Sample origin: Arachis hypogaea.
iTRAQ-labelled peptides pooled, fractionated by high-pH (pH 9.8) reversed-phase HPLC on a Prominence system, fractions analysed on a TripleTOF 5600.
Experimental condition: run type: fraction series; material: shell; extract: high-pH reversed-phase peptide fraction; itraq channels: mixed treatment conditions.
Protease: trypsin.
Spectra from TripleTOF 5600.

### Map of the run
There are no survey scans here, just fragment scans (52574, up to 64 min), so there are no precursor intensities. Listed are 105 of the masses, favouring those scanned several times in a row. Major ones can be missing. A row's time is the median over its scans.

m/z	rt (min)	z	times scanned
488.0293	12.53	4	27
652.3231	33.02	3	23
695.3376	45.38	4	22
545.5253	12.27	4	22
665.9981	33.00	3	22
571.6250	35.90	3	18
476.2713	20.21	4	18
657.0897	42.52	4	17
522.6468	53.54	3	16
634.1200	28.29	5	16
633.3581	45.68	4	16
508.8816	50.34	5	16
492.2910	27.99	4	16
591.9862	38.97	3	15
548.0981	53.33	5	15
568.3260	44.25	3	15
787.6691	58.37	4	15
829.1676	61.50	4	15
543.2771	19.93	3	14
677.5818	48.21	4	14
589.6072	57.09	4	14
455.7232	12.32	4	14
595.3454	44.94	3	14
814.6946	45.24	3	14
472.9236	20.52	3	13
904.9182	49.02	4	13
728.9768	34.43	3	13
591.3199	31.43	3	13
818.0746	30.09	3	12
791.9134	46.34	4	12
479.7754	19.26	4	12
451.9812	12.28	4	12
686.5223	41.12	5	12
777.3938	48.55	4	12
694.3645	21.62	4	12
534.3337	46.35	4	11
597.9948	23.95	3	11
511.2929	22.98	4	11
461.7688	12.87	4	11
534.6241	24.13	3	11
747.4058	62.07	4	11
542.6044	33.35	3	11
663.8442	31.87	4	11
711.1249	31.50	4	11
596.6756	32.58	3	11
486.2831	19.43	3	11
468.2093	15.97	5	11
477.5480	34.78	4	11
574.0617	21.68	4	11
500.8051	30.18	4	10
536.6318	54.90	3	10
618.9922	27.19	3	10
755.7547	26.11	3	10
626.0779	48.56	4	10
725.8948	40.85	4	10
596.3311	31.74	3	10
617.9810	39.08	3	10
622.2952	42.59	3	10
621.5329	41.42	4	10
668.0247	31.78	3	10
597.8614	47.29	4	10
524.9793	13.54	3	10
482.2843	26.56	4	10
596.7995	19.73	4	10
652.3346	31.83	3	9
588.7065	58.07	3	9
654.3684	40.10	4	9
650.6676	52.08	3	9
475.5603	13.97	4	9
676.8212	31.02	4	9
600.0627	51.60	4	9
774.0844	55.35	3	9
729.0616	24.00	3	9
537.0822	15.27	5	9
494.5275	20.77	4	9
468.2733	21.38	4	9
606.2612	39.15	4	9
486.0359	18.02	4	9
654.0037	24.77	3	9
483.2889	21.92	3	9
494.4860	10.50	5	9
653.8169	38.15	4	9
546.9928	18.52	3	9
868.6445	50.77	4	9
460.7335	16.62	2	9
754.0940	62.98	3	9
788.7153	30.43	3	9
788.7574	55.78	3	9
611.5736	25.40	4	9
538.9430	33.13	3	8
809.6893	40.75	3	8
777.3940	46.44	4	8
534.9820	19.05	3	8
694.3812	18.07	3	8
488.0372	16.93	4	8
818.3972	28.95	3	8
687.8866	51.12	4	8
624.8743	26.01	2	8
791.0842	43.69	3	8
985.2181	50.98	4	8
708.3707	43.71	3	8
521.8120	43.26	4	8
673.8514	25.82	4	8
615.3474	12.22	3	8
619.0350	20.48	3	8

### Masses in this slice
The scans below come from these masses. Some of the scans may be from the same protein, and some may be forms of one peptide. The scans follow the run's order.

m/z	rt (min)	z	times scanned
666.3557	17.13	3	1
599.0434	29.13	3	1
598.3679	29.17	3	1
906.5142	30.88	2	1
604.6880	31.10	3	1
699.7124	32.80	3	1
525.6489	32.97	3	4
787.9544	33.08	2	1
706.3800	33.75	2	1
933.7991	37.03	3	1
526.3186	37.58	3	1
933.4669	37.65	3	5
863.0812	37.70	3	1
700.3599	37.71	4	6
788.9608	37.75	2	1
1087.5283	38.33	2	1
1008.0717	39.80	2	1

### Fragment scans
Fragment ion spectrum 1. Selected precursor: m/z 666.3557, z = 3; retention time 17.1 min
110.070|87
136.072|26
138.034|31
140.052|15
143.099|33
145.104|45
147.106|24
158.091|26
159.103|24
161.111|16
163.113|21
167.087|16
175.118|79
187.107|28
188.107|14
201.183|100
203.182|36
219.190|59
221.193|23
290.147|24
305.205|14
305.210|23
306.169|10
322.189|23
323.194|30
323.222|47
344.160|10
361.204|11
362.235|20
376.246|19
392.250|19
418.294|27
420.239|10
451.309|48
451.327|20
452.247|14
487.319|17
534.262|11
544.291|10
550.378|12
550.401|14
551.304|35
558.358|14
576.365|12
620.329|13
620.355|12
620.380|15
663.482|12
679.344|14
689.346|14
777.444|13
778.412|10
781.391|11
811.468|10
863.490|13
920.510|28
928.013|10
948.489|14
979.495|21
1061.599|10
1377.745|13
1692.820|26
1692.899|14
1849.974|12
Best candidate: [iTRAQ8plex]-SLDIERPTYTNLN[Deamidated]R (fair)
Fragment annotation:
- 158.091: y1-NH3
- 175.118: y1
- 290.147: y2
- 392.250: b1
- 487.319: b2-H2O
- 620.355: b3
- 781.391: y6
- 979.495: y8
- 1377.745: y11

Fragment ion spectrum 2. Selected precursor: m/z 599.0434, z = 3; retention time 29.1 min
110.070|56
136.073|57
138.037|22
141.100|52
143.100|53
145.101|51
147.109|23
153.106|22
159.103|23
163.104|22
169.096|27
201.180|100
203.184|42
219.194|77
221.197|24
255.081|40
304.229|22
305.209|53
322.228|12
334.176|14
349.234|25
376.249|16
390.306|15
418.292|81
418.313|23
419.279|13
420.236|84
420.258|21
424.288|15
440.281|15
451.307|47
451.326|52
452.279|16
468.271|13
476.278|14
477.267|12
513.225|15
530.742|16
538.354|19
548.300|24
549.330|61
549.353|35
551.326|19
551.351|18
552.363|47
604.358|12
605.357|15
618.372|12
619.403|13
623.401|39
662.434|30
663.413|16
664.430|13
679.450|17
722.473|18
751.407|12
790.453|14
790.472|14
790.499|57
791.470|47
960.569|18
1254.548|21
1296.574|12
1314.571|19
Best candidate: [iTRAQ8plex]-LMLQPALVATK[iTRAQ8plex] isolated at M+2 (good) or [iTRAQ8plex]-LMLQ[Deamidated]PALVATK[iTRAQ8plex] isolated at M+1 (speculative)
The extra dalton could be deamidation or an isotope peak.
Fragment annotation (best match):
- 305.209: cleaved tag
- 390.306: a1
- 418.292: b1
- 451.326: y1
- 549.330: b2
- 552.363: y2
- 623.401: y3
- 662.434: b3
- 722.473: y4
- 790.472: b4
- 791.470: b4 M+1

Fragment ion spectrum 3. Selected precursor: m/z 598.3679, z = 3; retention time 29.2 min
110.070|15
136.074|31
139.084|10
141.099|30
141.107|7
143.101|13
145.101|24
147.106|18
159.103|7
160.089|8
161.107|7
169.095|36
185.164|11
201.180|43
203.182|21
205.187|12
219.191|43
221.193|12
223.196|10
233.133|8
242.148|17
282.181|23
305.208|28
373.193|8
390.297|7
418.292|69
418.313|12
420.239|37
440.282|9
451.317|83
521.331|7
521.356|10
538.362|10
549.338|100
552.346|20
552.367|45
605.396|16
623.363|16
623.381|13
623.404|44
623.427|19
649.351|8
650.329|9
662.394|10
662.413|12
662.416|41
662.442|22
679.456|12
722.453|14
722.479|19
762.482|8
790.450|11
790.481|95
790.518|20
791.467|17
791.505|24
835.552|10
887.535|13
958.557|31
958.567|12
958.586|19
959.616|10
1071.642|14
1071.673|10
Best candidate: [iTRAQ8plex]-LMLQPALVATK[iTRAQ8plex] (firm)
Fragment annotation:
- 242.148: internal LQ
- 282.181: internal PAL
- 373.193: internal MLQ
- 390.297: a1
- 418.292: b1
- 451.317: y1
- 549.338: b2
- 552.367: y2
- 605.396: y3-H2O
- 623.404: y3
- 662.416: b3
- 722.479: y4
- 762.482: a4
- 790.481: b4
- 835.552: y5
- 887.535: b5
- 958.567: b6
- 1071.642: b7

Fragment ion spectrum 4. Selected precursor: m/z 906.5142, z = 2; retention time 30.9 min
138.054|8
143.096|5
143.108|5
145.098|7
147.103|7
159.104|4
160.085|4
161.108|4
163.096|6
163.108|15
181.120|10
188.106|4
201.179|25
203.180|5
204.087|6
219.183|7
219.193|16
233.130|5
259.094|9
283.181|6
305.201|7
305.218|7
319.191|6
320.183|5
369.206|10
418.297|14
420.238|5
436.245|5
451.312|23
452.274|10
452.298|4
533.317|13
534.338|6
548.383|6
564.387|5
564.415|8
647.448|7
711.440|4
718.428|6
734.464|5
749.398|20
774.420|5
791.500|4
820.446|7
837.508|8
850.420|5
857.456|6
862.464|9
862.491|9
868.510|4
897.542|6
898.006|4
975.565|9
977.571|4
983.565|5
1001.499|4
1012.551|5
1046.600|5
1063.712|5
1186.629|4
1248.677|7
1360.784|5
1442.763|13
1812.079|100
Best candidate: [iTRAQ8plex]-LDTDLIASDLK[iTRAQ8plex] (firm)
Fragment annotation:
- 418.297: b1
- 451.312: y1
- 533.317: b2
- 749.398: b4
- 837.508: y5
- 862.491: b5
- 897.542: prec-H2O++
- 898.006: prec-NH3++
- 975.565: b6
- 1046.600: b7
- 1248.677: b9

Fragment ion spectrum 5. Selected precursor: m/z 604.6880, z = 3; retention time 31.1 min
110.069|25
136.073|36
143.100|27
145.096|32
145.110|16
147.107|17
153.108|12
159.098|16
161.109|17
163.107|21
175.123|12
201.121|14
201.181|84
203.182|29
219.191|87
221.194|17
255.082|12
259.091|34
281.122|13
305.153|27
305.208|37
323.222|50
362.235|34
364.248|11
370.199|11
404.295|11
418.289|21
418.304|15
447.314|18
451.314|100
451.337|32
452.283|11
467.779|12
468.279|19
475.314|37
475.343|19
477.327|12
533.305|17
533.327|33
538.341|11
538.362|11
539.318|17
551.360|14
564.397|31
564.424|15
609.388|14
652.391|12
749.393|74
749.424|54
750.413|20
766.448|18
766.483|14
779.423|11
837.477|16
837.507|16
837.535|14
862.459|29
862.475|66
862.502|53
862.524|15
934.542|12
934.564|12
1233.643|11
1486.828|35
Same neutral mass as scan 4, in a different charge state and at about the same time. Recurring here: scan 4's b1, b2, b4, b5, y1 and y5.
Best candidate: [iTRAQ8plex]-LDTDLIASDLK[iTRAQ8plex] (firm)
Fragment annotation:
- 305.208: cleaved tag
- 418.289: b1
- 451.314: y1
- 533.327: b2
- 564.397: y2
- 749.393: b4
- 749.424: y4-NH3
- 766.448: y4
- 837.507: y5
- 862.475: b5

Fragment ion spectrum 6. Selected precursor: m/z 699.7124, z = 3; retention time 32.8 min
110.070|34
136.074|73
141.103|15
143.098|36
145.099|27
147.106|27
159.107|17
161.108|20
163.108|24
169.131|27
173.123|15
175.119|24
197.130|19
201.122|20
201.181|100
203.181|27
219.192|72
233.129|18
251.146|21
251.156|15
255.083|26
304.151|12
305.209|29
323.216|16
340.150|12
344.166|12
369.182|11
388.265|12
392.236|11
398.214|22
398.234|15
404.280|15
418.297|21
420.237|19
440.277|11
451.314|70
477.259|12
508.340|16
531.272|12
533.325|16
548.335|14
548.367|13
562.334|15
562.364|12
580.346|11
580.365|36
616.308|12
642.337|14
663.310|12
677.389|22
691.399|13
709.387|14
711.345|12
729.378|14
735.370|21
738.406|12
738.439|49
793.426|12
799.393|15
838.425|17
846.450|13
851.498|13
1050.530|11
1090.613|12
Best candidate: IHFMLSSYAPVISAEK[iTRAQ8plex] (firm)
Fragment annotation:
- 110.070: imm H
- 136.074: imm Y
- 251.146: b2
- 305.209: cleaved tag
- 398.214: b3
- 451.314: y1
- 562.334: y2-H2O
- 580.365: y2
- 642.337: b5
- 711.345: b6-H2O
- 729.378: b6
- 738.439: y4
- 851.498: y5

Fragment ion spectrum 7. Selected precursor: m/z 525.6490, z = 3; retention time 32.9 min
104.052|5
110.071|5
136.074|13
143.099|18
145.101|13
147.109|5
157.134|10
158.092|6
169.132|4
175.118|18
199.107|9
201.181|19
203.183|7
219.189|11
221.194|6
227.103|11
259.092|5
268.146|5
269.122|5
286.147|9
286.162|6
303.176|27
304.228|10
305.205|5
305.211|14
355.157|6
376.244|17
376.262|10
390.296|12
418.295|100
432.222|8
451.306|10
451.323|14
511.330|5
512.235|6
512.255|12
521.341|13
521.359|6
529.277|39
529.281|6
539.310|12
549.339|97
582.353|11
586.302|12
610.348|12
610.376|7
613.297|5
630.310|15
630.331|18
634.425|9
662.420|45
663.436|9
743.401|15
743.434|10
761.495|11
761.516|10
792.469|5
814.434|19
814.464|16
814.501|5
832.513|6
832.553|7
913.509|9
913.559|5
Best candidate: [iTRAQ8plex]-LMIVAITPEQR (firm)
Fragment annotation:
- 104.052: imm M
- 158.092: y1-NH3
- 175.118: y1
- 199.107: internal TP
- 227.103: internal PE
- 286.147: y2-NH3
- 303.176: y2
- 305.211: cleaved tag
- 390.296: a1
- 418.295: b1
- 432.222: y3
- 512.255: y4-NH3
- 521.341: a2
- 529.277: y4
- 549.339: b2
- 613.297: y5-NH3
- 630.331: y5
- 634.425: a3
- 662.420: b3
- 743.401: y6
- 761.495: b4
- 814.434: y7
- 814.501: b5-H2O
- 832.513: b5
- 913.509: y8

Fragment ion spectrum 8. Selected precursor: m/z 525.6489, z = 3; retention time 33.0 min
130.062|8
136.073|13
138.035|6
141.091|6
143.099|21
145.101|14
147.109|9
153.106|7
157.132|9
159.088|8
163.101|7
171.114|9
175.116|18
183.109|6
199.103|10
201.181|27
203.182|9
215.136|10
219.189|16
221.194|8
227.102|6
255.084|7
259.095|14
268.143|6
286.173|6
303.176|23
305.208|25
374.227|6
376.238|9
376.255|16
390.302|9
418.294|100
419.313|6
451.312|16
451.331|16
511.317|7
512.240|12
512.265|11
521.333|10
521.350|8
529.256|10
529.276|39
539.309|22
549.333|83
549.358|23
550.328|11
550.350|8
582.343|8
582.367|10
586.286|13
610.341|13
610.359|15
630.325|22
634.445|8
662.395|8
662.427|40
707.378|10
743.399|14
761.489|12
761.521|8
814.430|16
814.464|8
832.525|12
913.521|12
Same precursor as scan 7 and at about the same time. Recurring here: that scan's b5, y1, y2, y4, y5, y6, y7 and y8.
Best candidate: [iTRAQ8plex]-LMIVAITPEQR (firm)
Fragment annotation:
- 171.114: internal VA
- 175.116: y1
- 215.136: internal IT
- 227.102: internal PE
- 286.173: internal AIT
- 303.176: y2
- 390.302: a1
- 418.294: b1
- 512.240: y4-NH3
- 521.350: a2
- 529.276: y4
- 549.333: b2
- 630.325: y5
- 662.427: b3
- 743.399: y6
- 761.489: b4
- 814.430: y7
- 832.525: b5
- 913.521: y8

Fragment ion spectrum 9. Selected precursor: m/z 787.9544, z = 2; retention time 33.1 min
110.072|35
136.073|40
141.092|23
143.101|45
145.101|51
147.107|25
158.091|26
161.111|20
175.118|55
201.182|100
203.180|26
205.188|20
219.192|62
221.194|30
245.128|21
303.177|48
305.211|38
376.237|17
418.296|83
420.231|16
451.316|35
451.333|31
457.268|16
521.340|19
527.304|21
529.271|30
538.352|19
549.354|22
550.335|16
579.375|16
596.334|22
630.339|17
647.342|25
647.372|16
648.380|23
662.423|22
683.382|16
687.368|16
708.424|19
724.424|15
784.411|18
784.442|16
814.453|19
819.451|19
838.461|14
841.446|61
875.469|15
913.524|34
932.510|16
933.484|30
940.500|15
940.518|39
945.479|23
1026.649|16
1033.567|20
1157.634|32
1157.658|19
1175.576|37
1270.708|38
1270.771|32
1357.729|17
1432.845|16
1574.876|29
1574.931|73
The same neutral mass as scan 8, at another charge and at about the same time. Recurring here: scan 8's b1, b3, y1, y2, y4 and y8.
Best candidate: [iTRAQ8plex]-LMIVAITPEQR (firm)
Fragment annotation:
- 158.091: y1-NH3
- 175.118: y1
- 303.177: y2
- 305.211: cleaved tag
- 418.296: b1
- 457.268: y8++
- 521.340: a2
- 529.271: y4
- 662.423: b3
- 814.453: y7
- 913.524: y8
- 1157.634: y10
- 1574.931: prec

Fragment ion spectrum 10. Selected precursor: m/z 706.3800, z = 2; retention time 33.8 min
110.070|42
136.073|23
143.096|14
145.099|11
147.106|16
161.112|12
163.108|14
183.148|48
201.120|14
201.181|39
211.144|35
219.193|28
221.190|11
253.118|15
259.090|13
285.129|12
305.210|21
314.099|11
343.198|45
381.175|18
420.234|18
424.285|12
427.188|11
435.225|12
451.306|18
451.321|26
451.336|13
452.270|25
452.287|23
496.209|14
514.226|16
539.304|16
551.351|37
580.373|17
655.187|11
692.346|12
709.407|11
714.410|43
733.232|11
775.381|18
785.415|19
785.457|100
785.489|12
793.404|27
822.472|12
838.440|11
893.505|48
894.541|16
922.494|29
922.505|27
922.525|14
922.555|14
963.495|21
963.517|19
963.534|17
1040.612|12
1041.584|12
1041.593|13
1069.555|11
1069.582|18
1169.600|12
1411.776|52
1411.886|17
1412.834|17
Best candidate: [iTRAQ8plex]-FVYAHFPIN (firm)
Fragment annotation:
- 110.070: imm H
- 136.073: imm Y
- 343.198: y3
- 424.285: a1
- 452.287: b1
- 551.351: b2
- 714.410: b3
- 785.457: b4
- 922.505: b5
- 1041.584: a6
- 1069.582: b6
- 1411.776: prec

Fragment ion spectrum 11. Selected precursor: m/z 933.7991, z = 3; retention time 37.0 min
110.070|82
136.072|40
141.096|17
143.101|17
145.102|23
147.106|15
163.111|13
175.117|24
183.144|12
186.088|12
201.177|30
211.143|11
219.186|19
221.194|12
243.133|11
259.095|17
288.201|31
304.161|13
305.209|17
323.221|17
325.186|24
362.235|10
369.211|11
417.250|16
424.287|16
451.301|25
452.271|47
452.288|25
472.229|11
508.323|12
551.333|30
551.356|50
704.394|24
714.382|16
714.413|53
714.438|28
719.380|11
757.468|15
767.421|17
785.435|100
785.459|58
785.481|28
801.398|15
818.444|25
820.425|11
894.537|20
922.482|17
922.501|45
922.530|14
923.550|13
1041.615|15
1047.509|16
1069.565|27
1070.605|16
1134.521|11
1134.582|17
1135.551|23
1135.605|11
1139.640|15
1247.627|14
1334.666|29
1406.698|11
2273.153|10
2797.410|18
Relative to scan 10, this peptide measures about 1387.63 Da heavier. Shared peaks include scan 10's b1, b2, b3, b4, b5 and b6.
Best candidate: [iTRAQ8plex]-FVYAHFPIN[Deamidated]ASISNN[Deamidated]NSSIEIR (fair) or [iTRAQ8plex]-FVYAHFPIN[Deamidated]ASISN[Deamidated]NNSSIEIR (speculative) or [iTRAQ8plex]-FVYAHFPINASISN[Deamidated]NNSSIEIR isolated at M+1 (speculative)
Fragment annotation (best match):
- 110.070: imm H
- 175.117: y1
- 211.143: internal PI
- 243.133: internal IE
- 288.201: y2
- 417.250: y3
- 424.287: a1
- 452.288: b1
- 551.356: b2
- 704.394: y6
- 714.413: b3
- 785.459: b4
- 801.398: y7-NH3
- 818.444: y7
- 922.501: b5
- 1047.509: y9
- 1069.565: b6
- 1134.521: y10
- 1135.551: b18++
- 1247.627: y11
- 1334.666: y12

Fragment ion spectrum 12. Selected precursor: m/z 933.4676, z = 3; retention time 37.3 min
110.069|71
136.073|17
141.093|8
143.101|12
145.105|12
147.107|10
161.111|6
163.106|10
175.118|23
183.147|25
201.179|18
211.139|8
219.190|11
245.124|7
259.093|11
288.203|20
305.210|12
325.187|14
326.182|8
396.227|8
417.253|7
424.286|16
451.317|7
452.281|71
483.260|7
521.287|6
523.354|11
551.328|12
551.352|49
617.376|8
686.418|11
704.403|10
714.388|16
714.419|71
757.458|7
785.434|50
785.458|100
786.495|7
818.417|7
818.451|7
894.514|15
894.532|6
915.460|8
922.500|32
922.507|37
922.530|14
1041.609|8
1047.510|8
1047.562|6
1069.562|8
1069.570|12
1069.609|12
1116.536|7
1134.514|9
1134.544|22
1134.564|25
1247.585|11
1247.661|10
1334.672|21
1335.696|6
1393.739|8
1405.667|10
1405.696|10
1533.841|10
Relative to scan 10, this peptide measures about 1386.64 Da heavier. Shared peaks include scan 10's b1, b2, b3, b4, b5 and b6.
Best candidate: [iTRAQ8plex]-FVYAHFPINASISN[Deamidated]NNSSIEIR (fair) or [iTRAQ8plex]-FVYAHFPINASISNN[Deamidated]NSSIEIR (speculative)
The peaks do not settle the modification site.
Fragment annotation (best match):
- 110.069: imm H
- 136.073: imm Y
- 175.118: y1
- 288.203: y2
- 325.187: internal PIN
- 396.227: internal PINA
- 417.253: y3
- 424.286: a1
- 452.281: b1
- 483.260: internal PINAS
- 523.354: a2
- 551.352: b2
- 686.418: a3
- 704.403: y6
- 714.419: b3
- 757.458: a4
- 785.458: b4
- 818.451: y7
- 894.514: a5
- 915.460: y8-NH3
- 922.507: b5
- 1047.510: y9
- 1069.570: b6
- 1116.536: y10-H2O
- 1134.544: y10
- 1334.672: y12
- 1393.739: b9
- 1405.696: y13
- 1533.841: b11-H2O

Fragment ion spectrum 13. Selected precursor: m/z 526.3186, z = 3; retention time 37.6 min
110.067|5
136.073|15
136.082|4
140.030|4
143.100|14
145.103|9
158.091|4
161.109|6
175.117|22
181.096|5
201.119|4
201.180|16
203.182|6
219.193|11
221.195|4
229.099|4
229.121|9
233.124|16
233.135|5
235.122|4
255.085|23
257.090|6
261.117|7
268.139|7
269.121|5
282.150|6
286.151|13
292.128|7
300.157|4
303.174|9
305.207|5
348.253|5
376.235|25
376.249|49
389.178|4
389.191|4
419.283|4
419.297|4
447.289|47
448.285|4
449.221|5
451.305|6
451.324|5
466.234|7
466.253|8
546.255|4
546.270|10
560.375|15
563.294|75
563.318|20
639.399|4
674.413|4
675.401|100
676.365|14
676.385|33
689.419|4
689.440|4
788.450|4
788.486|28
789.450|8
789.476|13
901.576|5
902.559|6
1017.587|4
Best candidate: [iTRAQ8plex]-AAIDLLLPYQR (good)
Fragment annotation:
- 136.073: imm Y
- 158.091: y1-NH3
- 175.117: y1
- 229.121: internal ID
- 282.150: y4++
- 286.151: y2-NH3
- 292.128: internal YQ
- 300.157: internal AID
- 303.174: y2
- 348.253: a1
- 376.249: b1
- 419.297: a2
- 447.289: b2
- 449.221: y3-NH3
- 466.234: y3
- 546.270: y4-NH3
- 560.375: b3
- 563.294: y4
- 675.401: b4
- 676.385: y5
- 788.486: b5
- 789.450: y6
- 901.576: b6
- 902.559: y7
- 1017.587: y8

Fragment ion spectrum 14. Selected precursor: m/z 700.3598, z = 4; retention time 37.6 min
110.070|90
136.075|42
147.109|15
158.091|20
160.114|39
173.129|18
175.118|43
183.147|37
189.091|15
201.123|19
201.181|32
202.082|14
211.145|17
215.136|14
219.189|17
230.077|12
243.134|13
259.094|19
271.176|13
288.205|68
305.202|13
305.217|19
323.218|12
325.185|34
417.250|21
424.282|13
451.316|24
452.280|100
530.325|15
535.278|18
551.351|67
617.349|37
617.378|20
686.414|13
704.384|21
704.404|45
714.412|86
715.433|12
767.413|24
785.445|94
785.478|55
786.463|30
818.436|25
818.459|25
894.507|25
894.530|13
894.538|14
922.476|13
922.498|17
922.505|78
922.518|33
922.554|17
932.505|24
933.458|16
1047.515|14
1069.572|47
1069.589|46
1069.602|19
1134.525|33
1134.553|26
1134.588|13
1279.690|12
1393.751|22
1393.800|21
Compared with scan 10, this peptide measures about 1386.66 Da heavier. Recurring here: scan 10's b1, b2, b3, b4, b5 and b6.
Best candidate: [iTRAQ8plex]-FVYAHFPINASISNN[Deamidated]NSSIEIR (good) or [iTRAQ8plex]-FVYAHFPINASISNNN[Deamidated]SSIEIR (speculative)
The peaks do not settle the modification site.
Fragment annotation (best match):
- 110.070: imm H
- 136.075: imm Y
- 158.091: y1-NH3
- 173.129: internal SI-CO
- 175.118: y1
- 183.147: internal PI-CO
- 201.123: internal SI
- 202.082: internal SN
- 211.145: internal PI
- 215.136: internal IE-CO
- 230.077: internal NN[Deamidated]
- 243.134: internal IE
- 271.176: y2-NH3
- 288.205: y2
- 325.185: internal PIN
- 417.250: y3
- 424.282: a1
- 452.280: b1
- 530.325: y4
- 551.351: b2
- 686.414: a3
- 704.384: y6
- 714.412: b3
- 767.413: b11-H2O++
- 785.445: b4
- 818.436: y7
- 894.507: a5
- 922.505: b5
- 933.458: y8
- 1047.515: y9
- 1069.572: b6
- 1134.525: y10
- 1279.690: b8
- 1393.751: b9

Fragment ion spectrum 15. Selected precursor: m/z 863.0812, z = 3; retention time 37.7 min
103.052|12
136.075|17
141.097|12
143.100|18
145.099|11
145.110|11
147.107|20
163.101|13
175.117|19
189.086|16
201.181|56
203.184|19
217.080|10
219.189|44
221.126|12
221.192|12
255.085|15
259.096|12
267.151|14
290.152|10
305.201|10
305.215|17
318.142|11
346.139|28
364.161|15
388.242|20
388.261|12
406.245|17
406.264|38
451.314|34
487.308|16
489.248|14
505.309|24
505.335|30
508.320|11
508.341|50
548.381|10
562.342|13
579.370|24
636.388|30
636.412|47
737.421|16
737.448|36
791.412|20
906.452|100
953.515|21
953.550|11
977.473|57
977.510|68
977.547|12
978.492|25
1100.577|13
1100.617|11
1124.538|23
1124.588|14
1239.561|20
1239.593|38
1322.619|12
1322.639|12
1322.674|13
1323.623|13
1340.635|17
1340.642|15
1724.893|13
Best candidate: [iTRAQ8plex]-TVGGGDDAFN[Deamidated]TFFSETGAGK[iTRAQ8plex] (good)
Fragment annotation:
- 189.086: internal N[Deamidated]T-CO
- 217.080: internal N[Deamidated]T
- 406.264: b1
- 451.314: y1
- 487.308: b2-H2O
- 505.335: b2
- 508.341: y2
- 562.342: b3
- 579.370: y3
- 636.388: y4
- 737.448: y5
- 791.412: b6
- 906.452: b7
- 953.515: y7
- 977.473: b8
- 1100.577: y8
- 1124.538: b9
- 1239.593: b10
- 1322.619: b11-H2O
- 1323.623: b11-NH3
- 1340.635: b11

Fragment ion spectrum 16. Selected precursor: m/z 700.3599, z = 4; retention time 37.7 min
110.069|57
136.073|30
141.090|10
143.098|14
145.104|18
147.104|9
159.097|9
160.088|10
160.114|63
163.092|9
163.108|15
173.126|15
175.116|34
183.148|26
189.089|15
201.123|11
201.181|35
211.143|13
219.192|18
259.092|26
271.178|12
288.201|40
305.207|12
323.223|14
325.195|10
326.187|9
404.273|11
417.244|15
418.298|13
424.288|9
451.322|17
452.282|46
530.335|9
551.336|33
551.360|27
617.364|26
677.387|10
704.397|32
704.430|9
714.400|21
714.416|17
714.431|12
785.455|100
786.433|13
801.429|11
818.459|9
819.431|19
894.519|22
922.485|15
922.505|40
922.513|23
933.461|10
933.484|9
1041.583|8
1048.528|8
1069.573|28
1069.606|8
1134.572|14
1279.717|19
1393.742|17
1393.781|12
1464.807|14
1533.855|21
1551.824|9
Same precursor as scan 14 and at about the same time. A modification may sit on another residue here, which would move the fragments between the two sites. Shared peaks include that scan's b8, b9, y1, y2, y3, y4, y6 and y8.
Best candidate: [iTRAQ8plex]-FVYAHFPINASISNNN[Deamidated]SSIEIR (good) or [iTRAQ8plex]-FVYAHFPINASISNN[Deamidated]NSSIEIR (speculative)
The peaks do not settle the modification site.
Fragment annotation (best match):
- 110.069: imm H
- 136.073: imm Y
- 175.116: y1
- 183.148: internal PI-CO
- 201.123: internal SI
- 211.143: internal PI
- 271.178: y2-NH3
- 288.201: y2
- 417.244: y3
- 424.288: a1
- 452.282: b1
- 530.335: y4
- 551.360: b2
- 617.364: y5
- 704.397: y6
- 714.416: b3
- 785.455: b4
- 819.431: y7
- 894.519: a5
- 922.505: b5
- 933.461: y8
- 933.484: b14++
- 1041.583: a6
- 1069.573: b6
- 1279.717: b8
- 1393.742: b9
- 1464.807: b10
- 1551.824: b11

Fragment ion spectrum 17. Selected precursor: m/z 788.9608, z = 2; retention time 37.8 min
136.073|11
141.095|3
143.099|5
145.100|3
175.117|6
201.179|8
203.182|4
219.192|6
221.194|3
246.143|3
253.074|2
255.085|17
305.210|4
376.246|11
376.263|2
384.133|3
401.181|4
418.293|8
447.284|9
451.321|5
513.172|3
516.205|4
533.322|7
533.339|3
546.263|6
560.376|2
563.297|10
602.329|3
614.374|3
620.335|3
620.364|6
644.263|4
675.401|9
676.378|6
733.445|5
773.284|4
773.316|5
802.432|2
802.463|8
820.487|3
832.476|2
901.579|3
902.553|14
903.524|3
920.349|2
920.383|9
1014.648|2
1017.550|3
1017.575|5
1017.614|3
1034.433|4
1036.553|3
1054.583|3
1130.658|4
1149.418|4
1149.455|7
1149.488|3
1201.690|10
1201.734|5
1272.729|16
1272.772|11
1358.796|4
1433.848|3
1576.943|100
Same neutral mass as scan 13, at another charge and at about the same time. The peaks in common include scan 13's b3, b4, b6, y1, y4, y5, y7 and y8.
Best candidate: [iTRAQ8plex]-AAIDLLLPYQR (good)
Fragment annotation:
- 136.073: imm Y
- 175.117: y1
- 376.246: b1
- 447.284: b2
- 546.263: y4-NH3
- 560.376: b3
- 563.297: y4
- 675.401: b4
- 676.378: y5
- 901.579: b6
- 902.553: y7
- 1014.648: b7
- 1017.575: y8
- 1130.658: y9
- 1201.690: y10
- 1576.943: prec

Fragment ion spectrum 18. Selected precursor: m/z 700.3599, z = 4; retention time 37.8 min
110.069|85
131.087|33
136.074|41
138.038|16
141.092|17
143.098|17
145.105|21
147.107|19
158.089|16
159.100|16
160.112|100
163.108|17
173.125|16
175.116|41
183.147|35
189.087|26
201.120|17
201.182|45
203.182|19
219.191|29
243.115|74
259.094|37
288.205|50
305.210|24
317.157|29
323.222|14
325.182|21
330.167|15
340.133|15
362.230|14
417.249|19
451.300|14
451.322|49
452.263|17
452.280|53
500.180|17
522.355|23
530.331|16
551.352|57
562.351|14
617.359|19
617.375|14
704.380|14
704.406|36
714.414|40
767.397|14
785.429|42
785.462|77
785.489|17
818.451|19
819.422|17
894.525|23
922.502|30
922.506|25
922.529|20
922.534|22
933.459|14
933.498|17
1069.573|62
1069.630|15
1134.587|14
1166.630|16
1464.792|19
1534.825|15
The same precursor as scan 16 and at about the same time. Recurring here: scan 16's y1, y2, y3, y4, y5, y6, y7 and y8.
Best candidate: [iTRAQ8plex]-FVYAHFPINASISNNN[Deamidated]SSIEIR (fair) or [iTRAQ8plex]-FVYAHFPINASISNN[Deamidated]NSSIEIR (speculative)
The peaks do not settle the modification site.
Fragment annotation (best match):
- 110.069: imm H
- 136.074: imm Y
- 175.116: y1
- 288.205: y2
- 330.167: internal SIE
- 417.249: y3
- 452.280: b1
- 530.331: y4
- 551.352: b2
- 617.359: y5
- 704.406: y6
- 714.414: b3
- 767.397: b11-H2O++
- 785.462: b4
- 819.422: y7
- 922.506: b5
- 933.459: y8
- 933.498: b14++
- 1069.573: b6
- 1166.630: b7
- 1464.792: b10
- 1534.825: b11-NH3

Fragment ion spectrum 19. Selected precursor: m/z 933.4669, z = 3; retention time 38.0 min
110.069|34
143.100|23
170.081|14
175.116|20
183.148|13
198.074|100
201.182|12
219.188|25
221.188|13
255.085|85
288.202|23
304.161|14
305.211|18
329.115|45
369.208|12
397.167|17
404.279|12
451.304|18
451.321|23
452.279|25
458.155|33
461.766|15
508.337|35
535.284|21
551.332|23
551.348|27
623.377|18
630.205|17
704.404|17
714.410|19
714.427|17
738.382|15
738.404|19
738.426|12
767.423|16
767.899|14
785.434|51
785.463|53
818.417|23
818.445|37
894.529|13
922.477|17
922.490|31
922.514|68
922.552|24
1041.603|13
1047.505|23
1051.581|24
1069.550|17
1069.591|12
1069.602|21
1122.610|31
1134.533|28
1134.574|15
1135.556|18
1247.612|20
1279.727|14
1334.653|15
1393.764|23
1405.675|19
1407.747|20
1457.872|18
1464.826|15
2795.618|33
Same neutral mass as scan 14, at another charge and at about the same time. Shared peaks include scan 14's b5, b6, b9, y1, y2, y7, y9 and y10.
Best candidate: [iTRAQ8plex]-FVYAHFPINASISNN[Deamidated]NSSIEIR (good) or [iTRAQ8plex]-FVYAHFPINASISNNN[Deamidated]SSIEIR (speculative)
The peaks do not settle the modification site.
Fragment annotation (best match):
- 110.069: imm H
- 175.116: y1
- 288.202: y2
- 305.211: cleaved tag
- 452.279: b1
- 461.766: b5++
- 535.284: b6++
- 551.348: b2
- 704.404: y6
- 714.410: b3
- 767.423: b11-H2O++
- 767.899: b11-NH3++
- 785.463: b4
- 818.445: y7
- 922.514: b5
- 1047.505: y9
- 1051.581: b6-H2O
- 1069.591: b6
- 1134.533: y10
- 1247.612: y11
- 1279.727: b8
- 1334.653: y12
- 1393.764: b9
- 1405.675: y13

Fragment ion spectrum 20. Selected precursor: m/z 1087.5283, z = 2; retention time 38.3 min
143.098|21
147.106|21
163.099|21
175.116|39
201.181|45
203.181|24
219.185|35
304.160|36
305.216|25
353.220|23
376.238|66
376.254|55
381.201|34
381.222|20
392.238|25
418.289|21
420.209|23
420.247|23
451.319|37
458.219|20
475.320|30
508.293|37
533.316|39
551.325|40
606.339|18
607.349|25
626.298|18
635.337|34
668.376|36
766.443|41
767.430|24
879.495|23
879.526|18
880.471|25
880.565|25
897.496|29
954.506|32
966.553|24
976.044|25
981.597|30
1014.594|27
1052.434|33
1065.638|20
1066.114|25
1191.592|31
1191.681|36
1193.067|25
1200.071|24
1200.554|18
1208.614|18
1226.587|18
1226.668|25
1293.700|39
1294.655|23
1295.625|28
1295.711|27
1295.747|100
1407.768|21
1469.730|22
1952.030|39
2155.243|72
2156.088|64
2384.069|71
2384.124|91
Best candidate: [iTRAQ8plex]-AVC[Carbamidomethyl]MISNN[Deamidated]TAVAEVFSR (speculative) or [iTRAQ8plex]-AVC[Carbamidomethyl]MISNNTAVAEVFSR isolated at M+1 (speculative) or [iTRAQ8plex]-AVC[Carbamidomethyl]MISN[Deamidated]NTAVAEVFSR (speculative)
Fragment annotation (best match):
- 175.116: y1
- 376.254: b1
- 475.320: b2
- 508.293: y4
- 607.349: a3
- 635.337: b3
- 1208.614: y11
- 1295.625: y12

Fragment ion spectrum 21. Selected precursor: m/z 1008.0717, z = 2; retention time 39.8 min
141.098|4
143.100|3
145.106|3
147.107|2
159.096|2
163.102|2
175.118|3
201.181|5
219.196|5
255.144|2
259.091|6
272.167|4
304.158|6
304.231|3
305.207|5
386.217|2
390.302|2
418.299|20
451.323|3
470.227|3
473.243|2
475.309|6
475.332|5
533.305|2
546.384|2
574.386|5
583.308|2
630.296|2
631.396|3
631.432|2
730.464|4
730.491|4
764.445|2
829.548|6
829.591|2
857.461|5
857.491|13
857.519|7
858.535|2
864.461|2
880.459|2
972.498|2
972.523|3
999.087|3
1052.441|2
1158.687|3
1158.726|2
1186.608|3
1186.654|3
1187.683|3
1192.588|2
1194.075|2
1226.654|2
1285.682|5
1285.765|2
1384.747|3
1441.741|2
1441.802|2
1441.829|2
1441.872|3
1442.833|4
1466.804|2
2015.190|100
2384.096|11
Best candidate: [iTRAQ8plex]-IGVGVVTLDGTILSNPR (firm)
Fragment annotation:
- 175.118: y1
- 255.144: y2-NH3
- 272.167: y2
- 386.217: y3
- 390.302: a1
- 418.299: b1
- 473.243: y4
- 475.309: b2
- 546.384: a3
- 574.386: b3
- 631.396: b4
- 730.464: b5
- 829.548: b6
- 857.491: y8
- 972.523: y9
- 999.087: prec-H2O++
- 1158.687: b9
- 1186.654: y11
- 1441.802: y14
- 2015.190: prec

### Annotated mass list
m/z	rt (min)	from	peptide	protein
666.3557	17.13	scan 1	[iTRAQ8plex]-SLDIERPTYTNLN[Deamidated]R (uncertain)	Tubulin alpha chain (A0A445BU13), if the peptide is right
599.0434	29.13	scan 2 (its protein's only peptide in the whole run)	[iTRAQ8plex]-LMLQPALVATK[iTRAQ8plex] isolated at M+2	RRM domain-containing protein (A0A445CY22) (rests on one peptide)
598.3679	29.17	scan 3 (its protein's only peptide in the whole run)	[iTRAQ8plex]-LMLQPALVATK[iTRAQ8plex]	RRM domain-containing protein (A0A445CY22) (rests on one peptide)
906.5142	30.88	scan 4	[iTRAQ8plex]-LDTDLIASDLK[iTRAQ8plex]	Pyruvate, phosphate dikinase (A0A445AX60)
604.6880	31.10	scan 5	[iTRAQ8plex]-LDTDLIASDLK[iTRAQ8plex]	Pyruvate, phosphate dikinase (A0A445AX60)
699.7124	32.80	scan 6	IHFMLSSYAPVISAEK[iTRAQ8plex]	Tubulin alpha chain (A0A445BU13)
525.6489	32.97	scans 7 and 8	[iTRAQ8plex]-LMIVAITPEQR	Pyruvate, phosphate dikinase (A0A445AX60)
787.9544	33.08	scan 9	[iTRAQ8plex]-LMIVAITPEQR	Pyruvate, phosphate dikinase (A0A445AX60)
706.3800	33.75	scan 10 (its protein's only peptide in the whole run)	[iTRAQ8plex]-FVYAHFPIN	Large ribosomal subunit protein uL6 alpha-beta domain-containing protein (A0A444ZDI4) (rests on one peptide)
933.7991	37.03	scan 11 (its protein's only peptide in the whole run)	[iTRAQ8plex]-FVYAHFPIN[Deamidated]ASISNN[Deamidated]NSSIEIR (modification uncertain)	Large ribosomal subunit protein uL6 alpha-beta domain-containing protein (A0A444ZDI4) (rests on one peptide)
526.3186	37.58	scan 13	[iTRAQ8plex]-AAIDLLLPYQR	Pyruvate, phosphate dikinase (A0A445AX60)
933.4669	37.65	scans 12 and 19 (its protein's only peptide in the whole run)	[iTRAQ8plex]-FVYAHFPINASISNN[Deamidated]NSSIEIR (site uncertain)	Large ribosomal subunit protein uL6 alpha-beta domain-containing protein (A0A444ZDI4) (rests on one peptide)
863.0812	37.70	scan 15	[iTRAQ8plex]-TVGGGDDAFN[Deamidated]TFFSETGAGK[iTRAQ8plex]	Tubulin alpha chain (A0A445BU13)
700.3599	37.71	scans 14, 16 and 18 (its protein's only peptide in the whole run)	[iTRAQ8plex]-FVYAHFPINASISNN[Deamidated]NSSIEIR (site uncertain)	Large ribosomal subunit protein uL6 alpha-beta domain-containing protein (A0A444ZDI4) (rests on one peptide)
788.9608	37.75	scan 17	[iTRAQ8plex]-AAIDLLLPYQR	Pyruvate, phosphate dikinase (A0A445AX60)
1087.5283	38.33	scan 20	[iTRAQ8plex]-AVC[Carbamidomethyl]MISNN[Deamidated]TAVAEVFSR (only a guess)	a variant or close relative of Tubulin alpha chain (A0A445BU13), if the peptide is right
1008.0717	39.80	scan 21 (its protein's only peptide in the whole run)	[iTRAQ8plex]-IGVGVVTLDGTILSNPR	N(6)-L-threonylcarbamoyladenine synthase (A0A445DYR2) (rests on one peptide)

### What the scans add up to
- Scans 4, 5, 7, 8, 9, 13 and 17: 3 peptides of Pyruvate, phosphate dikinase (Ahy_B01g055796, A0A445AX60). These scans cover residues 173-183, 610-620 and 622-632 of its 901 residues.
- Scans 6 and 15: 2 peptides of Tubulin alpha chain (Ahy_A07g033303, A0A445BU13). These scans cover residues 41-60 and 265-280 of its 451 residues. Scans 1 and 20 may belong here too.
- Scans 10, 11, 12, 14, 16, 18 and 19: 2 peptides of Large ribosomal subunit protein uL6 alpha-beta domain-containing protein (Ahy_B04g069768, A0A444ZDI4). These scans cover residues 96-117 of its 192 residues.